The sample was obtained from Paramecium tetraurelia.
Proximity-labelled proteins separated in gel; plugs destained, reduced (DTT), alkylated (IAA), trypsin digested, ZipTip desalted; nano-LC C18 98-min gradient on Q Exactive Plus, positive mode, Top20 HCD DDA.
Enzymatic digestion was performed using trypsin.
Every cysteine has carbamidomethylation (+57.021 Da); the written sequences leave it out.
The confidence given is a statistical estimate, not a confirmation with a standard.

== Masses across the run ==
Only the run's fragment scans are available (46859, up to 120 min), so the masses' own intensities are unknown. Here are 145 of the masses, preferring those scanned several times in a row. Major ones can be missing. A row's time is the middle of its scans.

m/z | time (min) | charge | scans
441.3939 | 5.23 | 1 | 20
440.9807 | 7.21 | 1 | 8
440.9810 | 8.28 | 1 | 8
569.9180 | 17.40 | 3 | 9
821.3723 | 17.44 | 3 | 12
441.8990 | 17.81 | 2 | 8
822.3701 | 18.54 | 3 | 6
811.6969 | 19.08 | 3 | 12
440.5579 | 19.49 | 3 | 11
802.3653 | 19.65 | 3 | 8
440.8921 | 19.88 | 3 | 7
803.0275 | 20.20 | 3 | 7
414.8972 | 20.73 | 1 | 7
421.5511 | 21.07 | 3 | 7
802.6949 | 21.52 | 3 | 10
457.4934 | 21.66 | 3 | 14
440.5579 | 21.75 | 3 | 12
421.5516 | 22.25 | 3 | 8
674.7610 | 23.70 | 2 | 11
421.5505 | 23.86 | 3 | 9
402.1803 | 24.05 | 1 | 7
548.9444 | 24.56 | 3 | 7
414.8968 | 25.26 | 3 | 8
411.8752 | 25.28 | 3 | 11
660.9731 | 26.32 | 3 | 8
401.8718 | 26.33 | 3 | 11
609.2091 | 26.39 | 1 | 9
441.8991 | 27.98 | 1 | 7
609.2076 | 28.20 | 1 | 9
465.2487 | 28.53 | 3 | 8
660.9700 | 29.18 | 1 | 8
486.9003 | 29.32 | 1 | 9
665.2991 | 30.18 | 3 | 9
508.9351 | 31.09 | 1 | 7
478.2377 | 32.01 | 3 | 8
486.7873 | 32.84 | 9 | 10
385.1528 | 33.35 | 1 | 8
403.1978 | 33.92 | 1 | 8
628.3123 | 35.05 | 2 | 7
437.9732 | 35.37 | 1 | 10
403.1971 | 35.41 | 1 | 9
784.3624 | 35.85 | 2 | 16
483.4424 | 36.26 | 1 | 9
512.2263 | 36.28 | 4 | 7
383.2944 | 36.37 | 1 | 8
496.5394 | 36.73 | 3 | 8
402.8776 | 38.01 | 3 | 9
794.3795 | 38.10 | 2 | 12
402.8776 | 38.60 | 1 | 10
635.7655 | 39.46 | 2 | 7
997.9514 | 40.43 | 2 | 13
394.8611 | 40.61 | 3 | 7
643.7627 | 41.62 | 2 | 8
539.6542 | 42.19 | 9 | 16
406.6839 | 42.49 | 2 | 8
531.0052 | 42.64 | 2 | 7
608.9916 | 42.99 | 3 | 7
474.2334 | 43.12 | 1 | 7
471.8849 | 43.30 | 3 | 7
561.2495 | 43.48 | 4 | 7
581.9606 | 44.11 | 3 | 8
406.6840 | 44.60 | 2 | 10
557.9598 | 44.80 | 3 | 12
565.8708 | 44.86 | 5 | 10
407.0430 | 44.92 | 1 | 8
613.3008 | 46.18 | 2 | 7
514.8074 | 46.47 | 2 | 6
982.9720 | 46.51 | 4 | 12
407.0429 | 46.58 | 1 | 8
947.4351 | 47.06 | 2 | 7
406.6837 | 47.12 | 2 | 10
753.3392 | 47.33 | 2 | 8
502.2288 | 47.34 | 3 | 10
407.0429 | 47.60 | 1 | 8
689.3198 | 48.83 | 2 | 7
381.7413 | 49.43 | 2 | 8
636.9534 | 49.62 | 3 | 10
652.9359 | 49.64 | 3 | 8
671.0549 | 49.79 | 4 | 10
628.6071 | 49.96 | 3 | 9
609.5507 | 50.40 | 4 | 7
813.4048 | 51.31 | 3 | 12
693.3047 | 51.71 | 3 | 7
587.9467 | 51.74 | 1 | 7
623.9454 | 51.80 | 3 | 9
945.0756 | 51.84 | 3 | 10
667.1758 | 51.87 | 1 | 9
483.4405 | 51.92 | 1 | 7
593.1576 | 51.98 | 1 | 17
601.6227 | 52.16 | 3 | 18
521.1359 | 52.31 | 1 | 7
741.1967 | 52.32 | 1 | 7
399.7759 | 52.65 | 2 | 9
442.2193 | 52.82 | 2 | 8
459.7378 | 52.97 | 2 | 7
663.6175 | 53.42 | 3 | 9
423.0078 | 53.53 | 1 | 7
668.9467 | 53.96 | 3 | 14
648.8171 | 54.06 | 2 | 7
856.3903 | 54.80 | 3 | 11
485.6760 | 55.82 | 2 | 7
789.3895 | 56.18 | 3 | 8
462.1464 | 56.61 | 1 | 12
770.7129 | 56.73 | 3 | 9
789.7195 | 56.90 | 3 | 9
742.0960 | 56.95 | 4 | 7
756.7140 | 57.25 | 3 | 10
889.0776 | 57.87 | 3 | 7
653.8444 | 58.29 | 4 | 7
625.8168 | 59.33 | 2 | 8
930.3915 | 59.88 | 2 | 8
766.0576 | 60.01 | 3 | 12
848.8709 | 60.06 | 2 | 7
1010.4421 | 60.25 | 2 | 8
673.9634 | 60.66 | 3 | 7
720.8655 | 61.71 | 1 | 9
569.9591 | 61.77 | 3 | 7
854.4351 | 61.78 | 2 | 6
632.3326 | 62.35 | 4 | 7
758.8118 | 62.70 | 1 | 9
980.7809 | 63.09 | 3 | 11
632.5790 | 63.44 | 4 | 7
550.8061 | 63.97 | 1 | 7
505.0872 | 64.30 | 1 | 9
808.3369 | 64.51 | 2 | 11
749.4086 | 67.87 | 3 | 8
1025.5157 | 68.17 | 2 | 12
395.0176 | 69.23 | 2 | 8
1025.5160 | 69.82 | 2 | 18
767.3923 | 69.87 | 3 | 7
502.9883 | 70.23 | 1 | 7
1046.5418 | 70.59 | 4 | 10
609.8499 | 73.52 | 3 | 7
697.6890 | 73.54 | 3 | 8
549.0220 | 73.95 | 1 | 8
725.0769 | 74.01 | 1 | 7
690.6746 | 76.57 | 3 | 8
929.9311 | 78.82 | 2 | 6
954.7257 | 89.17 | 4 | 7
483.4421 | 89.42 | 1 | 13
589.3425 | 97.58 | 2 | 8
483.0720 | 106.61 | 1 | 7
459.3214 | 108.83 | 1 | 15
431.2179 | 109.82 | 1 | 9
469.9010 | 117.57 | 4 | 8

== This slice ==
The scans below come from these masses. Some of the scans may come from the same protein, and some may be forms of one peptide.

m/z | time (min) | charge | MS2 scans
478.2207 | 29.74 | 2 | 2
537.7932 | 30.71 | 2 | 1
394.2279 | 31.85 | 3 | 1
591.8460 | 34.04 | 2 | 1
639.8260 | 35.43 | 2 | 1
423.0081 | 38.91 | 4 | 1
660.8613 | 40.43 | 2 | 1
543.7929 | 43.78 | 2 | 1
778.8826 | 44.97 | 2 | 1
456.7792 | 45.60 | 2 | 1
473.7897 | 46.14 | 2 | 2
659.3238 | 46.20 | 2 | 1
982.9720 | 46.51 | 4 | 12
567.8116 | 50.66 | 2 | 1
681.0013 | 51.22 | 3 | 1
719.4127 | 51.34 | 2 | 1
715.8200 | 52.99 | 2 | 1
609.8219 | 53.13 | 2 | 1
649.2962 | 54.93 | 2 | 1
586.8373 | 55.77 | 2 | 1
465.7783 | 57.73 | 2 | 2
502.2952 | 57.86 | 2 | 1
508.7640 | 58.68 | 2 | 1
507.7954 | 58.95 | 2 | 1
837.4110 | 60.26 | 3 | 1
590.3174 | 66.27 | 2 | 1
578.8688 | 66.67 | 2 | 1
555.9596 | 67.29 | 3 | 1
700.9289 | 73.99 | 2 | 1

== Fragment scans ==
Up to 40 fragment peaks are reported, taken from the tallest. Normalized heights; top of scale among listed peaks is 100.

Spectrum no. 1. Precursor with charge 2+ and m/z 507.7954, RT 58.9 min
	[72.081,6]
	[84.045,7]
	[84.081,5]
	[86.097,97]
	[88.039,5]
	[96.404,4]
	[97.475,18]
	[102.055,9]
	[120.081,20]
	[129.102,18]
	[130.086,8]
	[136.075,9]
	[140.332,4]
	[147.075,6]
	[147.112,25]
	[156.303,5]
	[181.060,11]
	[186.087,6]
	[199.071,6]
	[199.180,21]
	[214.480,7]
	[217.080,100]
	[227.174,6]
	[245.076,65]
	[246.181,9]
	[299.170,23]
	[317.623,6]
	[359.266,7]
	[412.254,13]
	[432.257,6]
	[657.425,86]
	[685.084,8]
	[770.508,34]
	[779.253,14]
Candidate sequences:
- DELGQLLVK	very likely
Annotated peaks: 217.080: a2; 86.097: imm(L/I); 657.425: y6; 245.076: b2; 770.508: y7; 147.112: y1; 299.170: int LGQ; 199.180: int LL-CO; 129.102: y1-H2O; 412.254: int LGQL; 102.055: imm(E); 246.181: y2; 130.086: y1-NH3; 359.266: y3; 84.045: imm(E-H2O); 227.174: int LL; 186.087: int GQ; 72.081: imm(V); 88.039: a1; 84.081: imm(K-NH3)

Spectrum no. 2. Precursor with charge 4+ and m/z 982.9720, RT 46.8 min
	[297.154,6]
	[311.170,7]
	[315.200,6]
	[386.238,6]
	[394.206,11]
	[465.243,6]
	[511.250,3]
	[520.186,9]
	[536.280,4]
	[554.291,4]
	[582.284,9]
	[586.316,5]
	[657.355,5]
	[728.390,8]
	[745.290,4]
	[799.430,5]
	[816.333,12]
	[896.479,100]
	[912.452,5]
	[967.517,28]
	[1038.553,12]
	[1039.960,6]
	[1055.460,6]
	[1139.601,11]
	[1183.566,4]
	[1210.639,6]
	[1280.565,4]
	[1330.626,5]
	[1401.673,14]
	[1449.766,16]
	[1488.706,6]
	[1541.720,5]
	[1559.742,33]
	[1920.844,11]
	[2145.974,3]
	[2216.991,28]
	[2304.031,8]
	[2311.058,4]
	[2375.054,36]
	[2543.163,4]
Candidate sequences: no confident match

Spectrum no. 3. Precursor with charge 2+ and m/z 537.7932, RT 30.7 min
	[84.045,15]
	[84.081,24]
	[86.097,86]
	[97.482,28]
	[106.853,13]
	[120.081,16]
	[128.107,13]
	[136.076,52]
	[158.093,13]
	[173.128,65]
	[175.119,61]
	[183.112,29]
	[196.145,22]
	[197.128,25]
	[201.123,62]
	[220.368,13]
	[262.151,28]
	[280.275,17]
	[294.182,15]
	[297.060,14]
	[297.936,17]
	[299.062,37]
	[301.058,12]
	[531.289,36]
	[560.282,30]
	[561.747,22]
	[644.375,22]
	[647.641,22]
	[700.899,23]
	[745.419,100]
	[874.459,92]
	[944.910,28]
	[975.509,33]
Candidate sequences:
- VTETIDQIR	near certain
Annotated peaks: 745.419: y6; 874.459: y7; 86.097: imm(L/I); 173.128: a2; 201.123: b2; 175.119: y1; 531.289: y4; 975.509: y8; 183.112: b2-H2O; 644.375: y5; 84.045: imm(E-H2O); 158.093: y1-NH3

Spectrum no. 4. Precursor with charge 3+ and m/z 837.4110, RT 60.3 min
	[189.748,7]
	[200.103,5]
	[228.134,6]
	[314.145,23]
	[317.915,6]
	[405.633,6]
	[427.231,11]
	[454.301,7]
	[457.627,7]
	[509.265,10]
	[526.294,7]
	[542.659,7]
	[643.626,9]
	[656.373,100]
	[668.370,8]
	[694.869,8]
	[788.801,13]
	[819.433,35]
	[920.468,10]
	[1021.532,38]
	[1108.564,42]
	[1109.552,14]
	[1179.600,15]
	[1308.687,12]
Candidate sequences:
- ANQLVSDQEFAQASTTYPVSTPR	very likely
Annotated peaks: 656.373: y6; 1108.564: y10; 1021.532: y9; 819.433: y7; 314.145: b3; 1179.600: y11; 427.231: b4; 526.294: b5; 200.103: int AQ

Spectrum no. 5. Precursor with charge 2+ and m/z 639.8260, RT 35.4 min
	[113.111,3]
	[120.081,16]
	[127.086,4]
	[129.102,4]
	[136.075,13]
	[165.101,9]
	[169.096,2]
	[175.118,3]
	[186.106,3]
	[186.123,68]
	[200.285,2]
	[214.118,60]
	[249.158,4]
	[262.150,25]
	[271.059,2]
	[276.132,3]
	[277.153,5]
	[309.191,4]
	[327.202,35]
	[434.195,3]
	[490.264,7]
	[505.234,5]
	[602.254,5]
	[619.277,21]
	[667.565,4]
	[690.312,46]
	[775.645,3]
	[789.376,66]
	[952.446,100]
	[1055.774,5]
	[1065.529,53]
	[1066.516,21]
Candidate sequences:
- NVLYVANAGDSR	near certain
Annotated peaks: 952.446: y9; 186.123: a2; 789.376: y8; 214.118: b2; 1065.529: y10; 690.312: y7; 327.202: b3; 262.150: y2; 619.277: y6; 136.075: imm(Y); 490.264: b4; 505.234: y5; 277.153: int LY; 602.254: y6-NH3; 249.158: int LY-CO; 309.191: b3-H2O; 434.195: y4; 175.118: y1

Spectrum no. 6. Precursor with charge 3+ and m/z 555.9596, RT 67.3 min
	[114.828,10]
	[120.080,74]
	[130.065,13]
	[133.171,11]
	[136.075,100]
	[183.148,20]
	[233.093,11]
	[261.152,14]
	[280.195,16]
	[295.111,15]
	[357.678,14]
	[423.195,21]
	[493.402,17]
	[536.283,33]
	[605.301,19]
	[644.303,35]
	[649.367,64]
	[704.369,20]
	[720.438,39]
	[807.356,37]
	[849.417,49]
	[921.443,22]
Candidate sequences:
- DHIGIIPLYYGYNK	very likely
Annotated peaks: 136.075: imm(Y); 649.367: b6; 807.356: y6; 644.303: y5; 536.283: b5; 423.195: b4; 261.152: y2

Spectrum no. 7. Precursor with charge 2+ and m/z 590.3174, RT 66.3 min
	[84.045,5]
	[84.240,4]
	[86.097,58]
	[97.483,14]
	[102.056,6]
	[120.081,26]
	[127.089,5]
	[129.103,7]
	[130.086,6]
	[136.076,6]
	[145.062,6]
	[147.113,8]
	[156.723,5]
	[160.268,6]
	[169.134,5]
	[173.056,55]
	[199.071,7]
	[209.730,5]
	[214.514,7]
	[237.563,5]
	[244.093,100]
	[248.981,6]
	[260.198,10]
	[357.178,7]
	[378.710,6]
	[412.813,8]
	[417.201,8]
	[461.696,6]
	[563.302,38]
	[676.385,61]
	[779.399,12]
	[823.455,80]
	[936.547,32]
Candidate sequences:
- DGALFLSSELK	near certain
Annotated peaks: 244.093: b3; 823.455: y7; 676.385: y6; 86.097: imm(L/I); 173.056: b2; 563.302: y5; 936.547: y8; 120.081: imm(F); 260.198: y2; 417.201: int LSSE; 147.113: y1; 357.178: b4; 129.103: y1-H2O; 102.056: imm(E); 130.086: y1-NH3; 145.062: a2; 84.045: imm(E-H2O)

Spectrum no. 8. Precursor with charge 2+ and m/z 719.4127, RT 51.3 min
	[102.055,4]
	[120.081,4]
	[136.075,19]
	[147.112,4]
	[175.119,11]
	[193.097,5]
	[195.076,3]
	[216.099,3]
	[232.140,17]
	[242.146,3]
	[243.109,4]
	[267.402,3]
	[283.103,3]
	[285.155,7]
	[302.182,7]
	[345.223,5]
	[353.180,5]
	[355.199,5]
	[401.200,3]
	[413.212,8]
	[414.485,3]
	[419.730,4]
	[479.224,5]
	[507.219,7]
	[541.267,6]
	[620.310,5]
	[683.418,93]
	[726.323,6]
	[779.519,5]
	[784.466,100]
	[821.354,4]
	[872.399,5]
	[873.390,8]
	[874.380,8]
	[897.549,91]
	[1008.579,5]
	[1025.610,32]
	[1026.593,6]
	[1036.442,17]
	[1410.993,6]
Candidate sequences:
- LGNQQITPQLLGR	near certain
Annotated peaks: 784.466: y7; 683.418: y6; 897.549: y8; 1025.610: y9; 232.140: y2; 175.119: y1; 413.212: b4; 285.155: b3; 541.267: b5; 345.223: y3; 1008.579: y9-NH3; 243.109: int NQ

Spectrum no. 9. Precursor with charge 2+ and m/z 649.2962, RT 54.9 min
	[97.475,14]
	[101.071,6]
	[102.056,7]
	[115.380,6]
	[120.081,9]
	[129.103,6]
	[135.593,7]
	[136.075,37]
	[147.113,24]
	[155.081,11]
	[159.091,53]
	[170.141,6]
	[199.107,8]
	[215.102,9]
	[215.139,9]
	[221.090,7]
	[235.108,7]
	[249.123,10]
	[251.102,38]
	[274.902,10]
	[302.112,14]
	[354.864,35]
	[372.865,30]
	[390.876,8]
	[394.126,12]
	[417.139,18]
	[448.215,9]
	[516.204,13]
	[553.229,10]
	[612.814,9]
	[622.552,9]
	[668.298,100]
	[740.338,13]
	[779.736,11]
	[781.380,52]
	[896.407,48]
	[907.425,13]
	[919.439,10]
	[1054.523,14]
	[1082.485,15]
Candidate sequences:
- VDWDIGYSEGR as its M+1 isotope	near certain
Annotated peaks: 668.298: y6; 159.091: imm(W); 781.380: y7; 896.407: y8; 251.102: int YS; 136.075: imm(Y); 417.139: int DWD; 1082.485: y9; 302.112: int DW; 516.204: b4; 215.102: b2; 448.215: y4; 102.056: imm(E); 221.090: int GY

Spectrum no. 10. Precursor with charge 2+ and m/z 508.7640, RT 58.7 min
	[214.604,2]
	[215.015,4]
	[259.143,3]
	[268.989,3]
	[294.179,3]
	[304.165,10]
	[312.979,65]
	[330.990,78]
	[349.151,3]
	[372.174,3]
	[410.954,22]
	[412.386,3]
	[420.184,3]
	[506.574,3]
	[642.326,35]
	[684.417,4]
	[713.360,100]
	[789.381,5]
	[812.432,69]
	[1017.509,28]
Candidate sequences:
- GFVASNFFK	near certain
Annotated peaks: 713.360: y6; 812.432: y7; 642.326: y5; 304.165: b3; 420.184: int ASNF; 294.179: y2; 349.151: int SNF

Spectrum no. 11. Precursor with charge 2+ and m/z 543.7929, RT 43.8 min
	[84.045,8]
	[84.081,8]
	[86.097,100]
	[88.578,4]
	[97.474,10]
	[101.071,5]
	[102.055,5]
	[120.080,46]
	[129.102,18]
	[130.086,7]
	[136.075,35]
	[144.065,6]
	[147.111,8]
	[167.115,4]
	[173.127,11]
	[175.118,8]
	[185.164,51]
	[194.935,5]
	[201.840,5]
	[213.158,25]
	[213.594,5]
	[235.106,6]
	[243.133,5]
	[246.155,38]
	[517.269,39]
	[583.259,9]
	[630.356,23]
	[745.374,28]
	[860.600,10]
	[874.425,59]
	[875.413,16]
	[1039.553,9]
Candidate sequences:
- VLEDLGVDAR	near certain
Annotated peaks: 86.097: imm(L/I); 874.425: y8; 185.164: a2; 517.269: y5; 246.155: y2; 745.374: y7; 213.158: b2; 630.356: y6; 175.118: y1; 84.045: imm(E-H2O); 102.055: imm(E); 243.133: int LE

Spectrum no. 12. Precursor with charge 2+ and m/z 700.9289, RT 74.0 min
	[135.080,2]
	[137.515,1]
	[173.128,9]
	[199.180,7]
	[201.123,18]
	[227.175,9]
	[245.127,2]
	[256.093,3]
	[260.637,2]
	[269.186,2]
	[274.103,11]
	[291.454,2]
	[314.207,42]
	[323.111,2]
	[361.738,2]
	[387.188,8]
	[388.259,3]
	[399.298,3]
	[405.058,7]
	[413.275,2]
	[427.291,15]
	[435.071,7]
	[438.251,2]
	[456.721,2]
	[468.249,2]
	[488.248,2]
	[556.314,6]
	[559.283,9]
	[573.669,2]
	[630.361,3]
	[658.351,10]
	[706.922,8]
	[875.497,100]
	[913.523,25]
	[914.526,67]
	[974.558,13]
Candidate sequences:
- SIIIVPGYGLAVAK	very likely
Annotated peaks: 875.497: y9; 314.207: b3; 201.123: b2; 427.291: b4; 974.558: y10; 173.128: a2; 559.283: int PGYGLA; 227.175: int II; 199.180: int II-CO; 399.298: a4; 388.259: y4; 438.251: y9^2+; 488.248: int PGYGL

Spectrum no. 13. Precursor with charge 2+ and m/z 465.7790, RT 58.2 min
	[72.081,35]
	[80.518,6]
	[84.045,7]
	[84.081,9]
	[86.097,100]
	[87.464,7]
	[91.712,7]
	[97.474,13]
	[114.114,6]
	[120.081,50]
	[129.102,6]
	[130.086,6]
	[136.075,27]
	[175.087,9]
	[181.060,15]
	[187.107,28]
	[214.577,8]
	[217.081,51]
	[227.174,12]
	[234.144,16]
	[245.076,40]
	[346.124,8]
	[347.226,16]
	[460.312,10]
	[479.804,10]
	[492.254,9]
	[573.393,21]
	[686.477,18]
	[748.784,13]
Candidate sequences:
- DELLILSK	near certain
Annotated peaks: 86.097: imm(L/I); 217.081: a2; 245.076: b2; 573.393: y5; 686.477: y6; 234.144: y2; 347.226: y3; 227.174: int LL; 460.312: y4; 84.081: imm(K-NH3); 84.045: imm(E-H2O); 129.102: y1-H2O; 130.086: y1-NH3

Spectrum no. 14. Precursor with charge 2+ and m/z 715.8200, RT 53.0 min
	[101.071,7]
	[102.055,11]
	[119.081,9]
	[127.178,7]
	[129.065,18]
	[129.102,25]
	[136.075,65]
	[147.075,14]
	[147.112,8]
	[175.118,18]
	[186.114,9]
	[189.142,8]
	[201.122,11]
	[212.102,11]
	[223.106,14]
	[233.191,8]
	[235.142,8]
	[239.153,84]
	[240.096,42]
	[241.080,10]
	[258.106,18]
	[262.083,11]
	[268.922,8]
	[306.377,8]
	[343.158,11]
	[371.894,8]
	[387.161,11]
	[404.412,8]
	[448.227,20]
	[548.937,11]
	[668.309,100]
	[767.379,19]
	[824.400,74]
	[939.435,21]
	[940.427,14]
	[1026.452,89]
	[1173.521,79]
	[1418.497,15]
Candidate sequences:
- EQFSDGVGYSWR	near certain
Annotated peaks: 668.309: y5; 1026.452: y9; 1173.521: y10; 824.400: y7; 136.075: imm(Y); 240.096: b2-H2O; 939.435: y8; 448.227: y3; 767.379: y6; 175.118: y1; 258.106: b2; 387.161: b3-H2O; 102.055: a1; 241.080: b2-NH3; 101.071: imm(Q)

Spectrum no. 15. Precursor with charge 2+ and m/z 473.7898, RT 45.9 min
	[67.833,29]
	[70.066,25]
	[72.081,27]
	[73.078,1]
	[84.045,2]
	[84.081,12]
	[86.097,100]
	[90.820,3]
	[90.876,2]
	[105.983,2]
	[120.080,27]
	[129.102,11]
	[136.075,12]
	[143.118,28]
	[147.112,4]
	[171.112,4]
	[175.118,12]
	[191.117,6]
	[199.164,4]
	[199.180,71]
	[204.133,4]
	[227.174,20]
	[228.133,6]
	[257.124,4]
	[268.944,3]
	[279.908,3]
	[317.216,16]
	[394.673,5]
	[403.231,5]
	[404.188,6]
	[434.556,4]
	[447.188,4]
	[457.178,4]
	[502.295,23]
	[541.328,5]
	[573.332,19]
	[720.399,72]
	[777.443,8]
Candidate sequences:
- IIFAGQIGK	near certain
Annotated peaks: 86.097: imm(L/I); 720.399: y7; 199.180: a2; 143.118: int IG-CO; 120.080: imm(F); 502.295: b5; 227.174: b2; 573.332: y6; 317.216: y3; 84.081: imm(K-NH3); 129.102: y1-H2O; 404.188: int FAGQ; 171.112: int IG; 147.112: y1; 204.133: y2; 257.124: int AGQ; 84.045: imm(Q-NH3)

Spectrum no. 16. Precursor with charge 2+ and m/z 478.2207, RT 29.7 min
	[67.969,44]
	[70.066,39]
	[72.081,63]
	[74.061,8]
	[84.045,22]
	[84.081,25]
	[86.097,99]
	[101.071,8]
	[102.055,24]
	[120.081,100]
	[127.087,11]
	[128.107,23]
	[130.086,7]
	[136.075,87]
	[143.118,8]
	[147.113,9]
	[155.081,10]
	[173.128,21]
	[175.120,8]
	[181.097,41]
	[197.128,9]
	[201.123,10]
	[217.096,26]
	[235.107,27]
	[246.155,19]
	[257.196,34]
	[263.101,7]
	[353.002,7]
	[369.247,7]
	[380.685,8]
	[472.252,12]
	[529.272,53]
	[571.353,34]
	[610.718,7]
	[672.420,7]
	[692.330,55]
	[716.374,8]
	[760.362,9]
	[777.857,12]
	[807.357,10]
Candidate sequences:
- FDYGPEAR as its M+1 isotope	near certain
Annotated peaks: 120.081: imm(F); 136.075: imm(Y); 692.330: y6; 529.272: y5; 70.066: imm(P); 235.107: a2; 102.055: imm(E); 84.045: imm(E-H2O); 246.155: y2; 472.252: y4; 127.087: int GP-CO; 807.357: y7; 155.081: int GP; 175.120: y1; 263.101: b2

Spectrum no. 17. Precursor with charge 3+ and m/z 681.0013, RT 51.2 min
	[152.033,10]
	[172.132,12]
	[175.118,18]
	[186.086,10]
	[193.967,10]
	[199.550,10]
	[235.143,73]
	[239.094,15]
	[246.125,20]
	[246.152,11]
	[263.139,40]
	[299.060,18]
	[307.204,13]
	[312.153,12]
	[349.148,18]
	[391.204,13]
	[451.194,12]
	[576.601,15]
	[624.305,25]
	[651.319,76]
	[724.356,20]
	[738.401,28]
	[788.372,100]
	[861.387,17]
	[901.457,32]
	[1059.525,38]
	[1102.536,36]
Candidate sequences:
- VYGQFASSVSNLHFNSQR	very likely
Annotated peaks: 788.372: y6; 651.319: y5; 235.143: a2; 263.139: b2; 1102.536: y9; 901.457: y7; 175.118: y1; 349.148: int YGQ; 186.086: int GQ

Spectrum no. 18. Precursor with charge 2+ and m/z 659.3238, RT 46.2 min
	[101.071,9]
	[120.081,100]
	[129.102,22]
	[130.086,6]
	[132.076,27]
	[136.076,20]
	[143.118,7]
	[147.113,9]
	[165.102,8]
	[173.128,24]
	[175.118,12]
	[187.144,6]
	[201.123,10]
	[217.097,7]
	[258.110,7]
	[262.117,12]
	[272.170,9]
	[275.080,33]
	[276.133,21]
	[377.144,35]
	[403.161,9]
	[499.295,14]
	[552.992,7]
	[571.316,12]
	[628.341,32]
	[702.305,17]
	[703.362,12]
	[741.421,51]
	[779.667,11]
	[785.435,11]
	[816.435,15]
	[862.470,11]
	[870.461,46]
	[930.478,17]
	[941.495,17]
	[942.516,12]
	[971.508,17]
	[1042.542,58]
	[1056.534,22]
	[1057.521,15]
Candidate sequences:
- FNDAEIEINPR	near certain
Annotated peaks: 120.081: imm(F); 741.421: y6; 870.461: y7; 377.144: b3; 628.341: y5; 1056.534: y9; 941.495: y8; 499.295: y4; 262.117: b2; 175.118: y1; 272.170: y2

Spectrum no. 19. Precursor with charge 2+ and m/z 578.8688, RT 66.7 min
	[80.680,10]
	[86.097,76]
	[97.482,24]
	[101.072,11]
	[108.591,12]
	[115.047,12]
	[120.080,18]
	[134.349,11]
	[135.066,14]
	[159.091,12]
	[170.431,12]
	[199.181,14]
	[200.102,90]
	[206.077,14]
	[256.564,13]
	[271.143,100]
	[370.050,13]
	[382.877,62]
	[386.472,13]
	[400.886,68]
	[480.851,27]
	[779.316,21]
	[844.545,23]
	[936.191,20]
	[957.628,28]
Candidate sequences:
- AQLIGSLITIK	toss-up
Annotated peaks: 200.102: b2; 86.097: imm(L/I); 957.628: y9; 844.545: y8; 101.072: imm(Q)

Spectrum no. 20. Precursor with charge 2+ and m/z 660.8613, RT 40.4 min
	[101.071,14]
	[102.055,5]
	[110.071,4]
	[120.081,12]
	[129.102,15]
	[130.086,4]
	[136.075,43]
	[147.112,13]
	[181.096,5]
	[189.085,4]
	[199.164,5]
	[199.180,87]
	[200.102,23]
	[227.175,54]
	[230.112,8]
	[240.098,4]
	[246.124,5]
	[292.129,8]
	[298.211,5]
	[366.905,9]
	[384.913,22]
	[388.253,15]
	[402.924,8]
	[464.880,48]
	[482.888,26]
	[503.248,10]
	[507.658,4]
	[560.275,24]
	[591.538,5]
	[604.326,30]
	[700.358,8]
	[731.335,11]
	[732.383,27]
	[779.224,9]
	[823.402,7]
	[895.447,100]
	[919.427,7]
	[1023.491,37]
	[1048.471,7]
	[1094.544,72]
Candidate sequences:
- LLAQYQSELQK	near certain
Annotated peaks: 895.447: y7; 199.180: a2; 1094.544: y9; 227.175: b2; 136.075: imm(Y); 604.326: y5; 732.383: y6; 200.102: int AQ; 388.253: y3; 129.102: y1-H2O; 101.071: imm(Q); 147.112: y1; 503.248: y8-H2O^2+; 700.358: b6-NH3; 292.129: int QY; 298.211: b3; 102.055: imm(E); 130.086: y1-NH3

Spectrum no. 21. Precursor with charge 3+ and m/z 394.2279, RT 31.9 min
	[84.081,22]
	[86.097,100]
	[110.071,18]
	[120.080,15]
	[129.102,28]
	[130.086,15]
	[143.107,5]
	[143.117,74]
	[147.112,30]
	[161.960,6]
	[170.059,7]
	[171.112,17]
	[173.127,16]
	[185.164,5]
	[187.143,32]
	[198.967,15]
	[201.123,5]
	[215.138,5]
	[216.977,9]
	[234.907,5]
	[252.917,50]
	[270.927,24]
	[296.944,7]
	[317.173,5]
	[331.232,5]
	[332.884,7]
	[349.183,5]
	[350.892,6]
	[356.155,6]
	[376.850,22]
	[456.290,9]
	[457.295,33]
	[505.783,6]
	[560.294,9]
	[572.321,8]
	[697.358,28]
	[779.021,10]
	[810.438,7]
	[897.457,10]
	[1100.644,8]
Candidate sequences:
- AVLSIHNDALK	near certain
Annotated peaks: 86.097: imm(L/I); 143.117: a2; 147.112: y1; 697.358: y6; 129.102: y1-H2O; 84.081: imm(K-NH3); 110.071: imm(H); 171.112: b2; 173.127: int LS-CO; 130.086: y1-NH3; 810.438: y7; 505.783: y9^2+; 349.183: y6^2+; 201.123: int LS; 331.232: y3

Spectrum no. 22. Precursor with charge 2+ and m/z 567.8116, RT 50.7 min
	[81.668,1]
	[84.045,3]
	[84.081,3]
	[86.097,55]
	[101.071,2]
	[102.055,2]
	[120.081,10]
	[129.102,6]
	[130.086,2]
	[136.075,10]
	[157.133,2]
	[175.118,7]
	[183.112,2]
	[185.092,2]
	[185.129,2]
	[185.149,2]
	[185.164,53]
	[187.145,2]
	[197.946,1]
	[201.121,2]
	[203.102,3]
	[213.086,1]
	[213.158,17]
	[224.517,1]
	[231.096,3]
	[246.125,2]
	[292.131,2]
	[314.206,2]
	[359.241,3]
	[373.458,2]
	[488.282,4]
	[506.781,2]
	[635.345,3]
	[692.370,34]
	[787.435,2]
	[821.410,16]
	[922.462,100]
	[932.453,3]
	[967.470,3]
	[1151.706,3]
Candidate sequences:
- VITEGFELAR	near certain
Annotated peaks: 922.462: y8; 86.097: imm(L/I); 185.164: a2; 692.370: y6; 213.158: b2; 821.410: y7; 120.081: imm(F); 175.118: y1; 488.282: y4; 203.102: int TE-CO; 231.096: int TE; 635.345: y5; 359.241: y3; 84.045: imm(E-H2O); 314.206: b3; 185.129: int LA; 102.055: imm(E); 157.133: int LA-CO; 213.086: int TE-H2O

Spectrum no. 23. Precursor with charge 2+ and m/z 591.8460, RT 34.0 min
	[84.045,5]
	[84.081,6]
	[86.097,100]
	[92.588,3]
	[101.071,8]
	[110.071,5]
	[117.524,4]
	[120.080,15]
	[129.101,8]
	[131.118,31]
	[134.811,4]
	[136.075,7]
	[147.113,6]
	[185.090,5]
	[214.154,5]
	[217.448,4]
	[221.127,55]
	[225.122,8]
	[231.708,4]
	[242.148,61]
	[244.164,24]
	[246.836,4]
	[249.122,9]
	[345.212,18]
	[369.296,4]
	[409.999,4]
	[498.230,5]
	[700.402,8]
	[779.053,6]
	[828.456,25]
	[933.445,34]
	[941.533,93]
Candidate sequences:
- IQIQQNITPK	near certain
Annotated peaks: 86.097: imm(L/I); 941.533: y8; 242.148: b2; 828.456: y7; 244.164: y2; 345.212: y3; 225.122: b2-NH3; 700.402: y6; 101.071: imm(Q); 129.101: y1-H2O; 84.081: imm(K-NH3); 147.113: y1; 84.045: imm(Q-NH3); 214.154: a2

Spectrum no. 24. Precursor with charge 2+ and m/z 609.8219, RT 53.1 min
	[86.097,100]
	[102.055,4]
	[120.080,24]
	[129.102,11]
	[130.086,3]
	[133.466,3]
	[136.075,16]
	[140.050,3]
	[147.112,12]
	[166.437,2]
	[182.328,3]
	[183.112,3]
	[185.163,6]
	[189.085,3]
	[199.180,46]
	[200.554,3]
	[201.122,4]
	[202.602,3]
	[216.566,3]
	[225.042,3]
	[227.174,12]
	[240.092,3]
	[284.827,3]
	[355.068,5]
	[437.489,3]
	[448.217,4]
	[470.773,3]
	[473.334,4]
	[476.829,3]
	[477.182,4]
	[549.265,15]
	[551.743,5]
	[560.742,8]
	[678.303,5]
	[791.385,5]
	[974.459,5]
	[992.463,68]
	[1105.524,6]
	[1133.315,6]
Candidate sequences:
- ILSNLETWDK	near certain
Annotated peaks: 86.097: imm(L/I); 992.463: y8; 199.180: a2; 549.265: y4; 147.112: y1; 227.174: b2; 129.102: y1-H2O; 974.459: y8-H2O; 678.303: y5; 791.385: y6; 102.055: imm(E); 201.122: int LS; 448.217: y3; 130.086: y1-NH3; 183.112: int LS-H2O

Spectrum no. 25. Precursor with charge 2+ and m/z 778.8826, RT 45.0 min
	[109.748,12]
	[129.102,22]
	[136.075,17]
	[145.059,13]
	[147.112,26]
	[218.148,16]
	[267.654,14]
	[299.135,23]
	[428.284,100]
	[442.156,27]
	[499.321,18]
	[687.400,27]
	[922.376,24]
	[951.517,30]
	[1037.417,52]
Candidate sequences:
- QSGADFTYSTAPIAK	very likely
Annotated peaks: 428.284: y4; 951.517: y9; 442.156: b5-NH3; 687.400: y7; 147.112: y1; 129.102: y1-H2O; 499.321: y5; 136.075: imm(Y); 218.148: y2; 145.059: int SG

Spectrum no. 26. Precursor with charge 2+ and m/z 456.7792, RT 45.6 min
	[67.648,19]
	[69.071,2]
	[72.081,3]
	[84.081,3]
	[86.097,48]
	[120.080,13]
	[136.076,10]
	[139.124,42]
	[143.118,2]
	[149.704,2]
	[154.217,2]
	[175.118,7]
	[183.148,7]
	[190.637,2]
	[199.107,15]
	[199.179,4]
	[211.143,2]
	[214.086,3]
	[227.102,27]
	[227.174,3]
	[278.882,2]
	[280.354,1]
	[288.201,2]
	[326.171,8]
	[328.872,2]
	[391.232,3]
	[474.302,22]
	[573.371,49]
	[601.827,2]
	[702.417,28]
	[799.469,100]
Candidate sequences:
- IPEVSVLR	near certain
Annotated peaks: 799.469: y7; 573.371: y5; 86.097: imm(L/I); 702.417: y6; 227.102: int PE; 474.302: y4; 199.107: int PE-CO; 326.171: int PEV; 183.148: a2; 175.118: y1; 72.081: imm(V); 391.232: y7-H2O^2+; 211.143: b2; 288.201: y2

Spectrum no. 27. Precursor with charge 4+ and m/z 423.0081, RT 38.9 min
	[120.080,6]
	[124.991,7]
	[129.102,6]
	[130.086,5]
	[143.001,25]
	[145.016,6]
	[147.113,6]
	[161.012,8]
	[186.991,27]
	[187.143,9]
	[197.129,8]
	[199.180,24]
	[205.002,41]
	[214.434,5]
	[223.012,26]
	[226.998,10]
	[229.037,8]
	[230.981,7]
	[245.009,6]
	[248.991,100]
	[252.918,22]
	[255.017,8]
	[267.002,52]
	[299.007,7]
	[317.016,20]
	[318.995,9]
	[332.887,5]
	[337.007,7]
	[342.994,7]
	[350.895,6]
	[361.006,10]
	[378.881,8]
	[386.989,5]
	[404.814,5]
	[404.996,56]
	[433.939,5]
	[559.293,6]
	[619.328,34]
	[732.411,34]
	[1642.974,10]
Candidate sequences: no reliable match

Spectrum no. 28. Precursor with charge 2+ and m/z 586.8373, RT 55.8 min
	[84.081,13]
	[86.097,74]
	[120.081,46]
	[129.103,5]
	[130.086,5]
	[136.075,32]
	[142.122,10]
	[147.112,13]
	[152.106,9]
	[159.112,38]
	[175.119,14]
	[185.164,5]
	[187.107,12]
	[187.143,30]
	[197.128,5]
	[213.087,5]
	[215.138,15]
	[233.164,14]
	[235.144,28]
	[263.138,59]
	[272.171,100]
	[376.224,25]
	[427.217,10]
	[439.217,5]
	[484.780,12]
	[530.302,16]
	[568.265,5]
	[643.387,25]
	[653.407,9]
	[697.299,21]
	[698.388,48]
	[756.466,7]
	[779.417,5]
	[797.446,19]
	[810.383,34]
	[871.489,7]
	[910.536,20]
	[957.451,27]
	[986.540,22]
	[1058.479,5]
Candidate sequences:
- YVIVPITDPR	near certain
Annotated peaks: 272.171: y2; 86.097: imm(L/I); 263.138: b2; 698.388: y6; 136.075: imm(Y); 235.144: a2; 376.224: b3; 910.536: y8; 797.446: y7; 175.119: y1; 427.217: int PITD; 213.087: int DP; 197.128: int VP
Likely also present: LTFLEEYEK (2+, m/z 586.30): 147.112: y1; 215.138: b2; 439.217: y3; 568.265: y4; 697.299: y5; 810.383: y6; 957.451: y7

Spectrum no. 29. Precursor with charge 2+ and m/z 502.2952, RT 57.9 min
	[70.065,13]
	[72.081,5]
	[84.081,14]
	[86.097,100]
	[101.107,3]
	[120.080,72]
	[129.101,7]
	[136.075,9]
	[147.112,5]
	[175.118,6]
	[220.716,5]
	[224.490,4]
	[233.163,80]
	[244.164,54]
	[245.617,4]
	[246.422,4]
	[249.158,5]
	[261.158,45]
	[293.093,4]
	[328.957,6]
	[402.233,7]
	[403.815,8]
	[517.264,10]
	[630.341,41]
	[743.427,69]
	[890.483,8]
Candidate sequences:
- LFLIDSAPK	near certain
Annotated peaks: 86.097: imm(L/I); 233.163: a2; 120.080: imm(F); 743.427: y7; 244.164: y2; 261.158: b2; 630.341: y6; 84.081: imm(K-NH3); 70.065: imm(P); 517.264: y5; 890.483: y8; 402.233: y4; 129.101: y1-H2O; 147.112: y1; 101.107: imm(K)

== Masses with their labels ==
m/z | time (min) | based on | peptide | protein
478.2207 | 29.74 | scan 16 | FDYGPEAR as its M+1 isotope | PtRPB1
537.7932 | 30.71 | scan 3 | VTETIDQIR | PtRPB1
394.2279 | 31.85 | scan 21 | AVLSIHNDALK | asparagine synthase (glutamine-hydrolyzing) (Q6BFY9)
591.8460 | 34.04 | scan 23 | IQIQQNITPK | Uncharacterized protein (A0DTW3)
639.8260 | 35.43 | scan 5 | NVLYVANAGDSR | GSPATT00020181001
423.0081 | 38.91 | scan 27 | unlabelled | -
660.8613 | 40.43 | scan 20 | LLAQYQSELQK | Uncharacterized protein (A0DTW3)
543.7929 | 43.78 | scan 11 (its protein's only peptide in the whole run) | VLEDLGVDAR | Centrin6b-from-infraciliary-lattice (Q3SCX3) (rests on one peptide)
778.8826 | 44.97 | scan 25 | QSGADFTYSTAPIAK | PtRPB1
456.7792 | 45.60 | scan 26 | IPEVSVLR | PtRPB1
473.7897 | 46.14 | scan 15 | IIFAGQIGK | Ribokinase (A0DM92)
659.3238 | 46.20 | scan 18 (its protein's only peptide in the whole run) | FNDAEIEINPR | Small ribosomal subunit protein uS5 (A0CLK5) (rests on one peptide)
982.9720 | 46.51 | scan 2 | unlabelled | -
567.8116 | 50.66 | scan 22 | VITEGFELAR | T-complex protein 1 subunit zeta (A0CK26)
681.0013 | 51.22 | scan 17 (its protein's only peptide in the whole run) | VYGQFASSVSNLHFNSQR | Uncharacterized protein (A0CDI4) (rests on one peptide)
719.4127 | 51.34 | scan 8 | LGNQQITPQLLGR | GSPATT00020181001
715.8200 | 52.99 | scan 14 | EQFSDGVGYSWR | asparagine synthase (glutamine-hydrolyzing) (Q6BFY9)
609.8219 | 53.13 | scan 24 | ILSNLETWDK | PtRPB1
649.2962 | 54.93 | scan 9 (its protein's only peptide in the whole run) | VDWDIGYSEGR as its M+1 isotope | Nuclear cap-binding protein subunit 2 (A0DNI2) (rests on one peptide)
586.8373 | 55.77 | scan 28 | YVIVPITDPR | PtRPB1
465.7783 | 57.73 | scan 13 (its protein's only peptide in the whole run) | DELLILSK | Uncharacterized protein (A0CKI3) (rests on one peptide)
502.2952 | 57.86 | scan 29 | LFLIDSAPK | PtRPB1
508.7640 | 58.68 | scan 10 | GFVASNFFK | PtRPB1
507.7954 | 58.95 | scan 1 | DELGQLLVK | Ribokinase (A0DM92)
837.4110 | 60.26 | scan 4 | ANQLVSDQEFAQASTTYPVSTPR | asparagine synthase (glutamine-hydrolyzing) (Q6BFY9)
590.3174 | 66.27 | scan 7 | DGALFLSSELK | asparagine synthase (glutamine-hydrolyzing) (Q6BFY9)
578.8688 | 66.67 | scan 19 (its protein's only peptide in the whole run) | AQLIGSLITIK (uncertain) | MCM7, if the peptide is right (rests on one peptide)
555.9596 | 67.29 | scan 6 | DHIGIIPLYYGYNK | asparagine synthase (glutamine-hydrolyzing) (Q6BFY9)
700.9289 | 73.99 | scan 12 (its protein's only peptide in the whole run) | SIIIVPGYGLAVAK | NAD(P) transhydrogenase, mitochondrial (A0DYN5) (rests on one peptide)

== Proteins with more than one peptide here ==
- Scans 1 and 15: 2 peptides of Ribokinase (GSPATT00018377001, A0DM92). These scans cover residues 59-76 of its 351 residues.
- Scans 3, 10, 16, 24, 25, 26, 28 and 29: 8 peptides of DNA-directed RNA polymerase subunit (PtRPB1, Q3SE61). These scans cover residues 3-17, 389-398, 738-746, 796-812, 958-966, 1243-1252 and 1477-1484 of its 1751 residues.
- Scans 4, 6, 7, 14 and 21: 5 peptides of asparagine synthase (glutamine-hydrolyzing) (GSPATT00000284001, Q6BFY9). These scans cover residues 147-171, 462-473, 480-502 and 556-566 of its 588 residues.
- Scans 5 and 8: 2 peptides of Probable protein phosphatase 2C 4 (GSPATT00020181001, A0DTY1). These scans cover residues 136-147 and 256-268 of its 301 residues.
- Scans 20 and 23: 2 peptides of Uncharacterized protein (GSPATT00020163001, A0DTW3). These scans cover residues 185-195 and 204-213 of its 269 residues.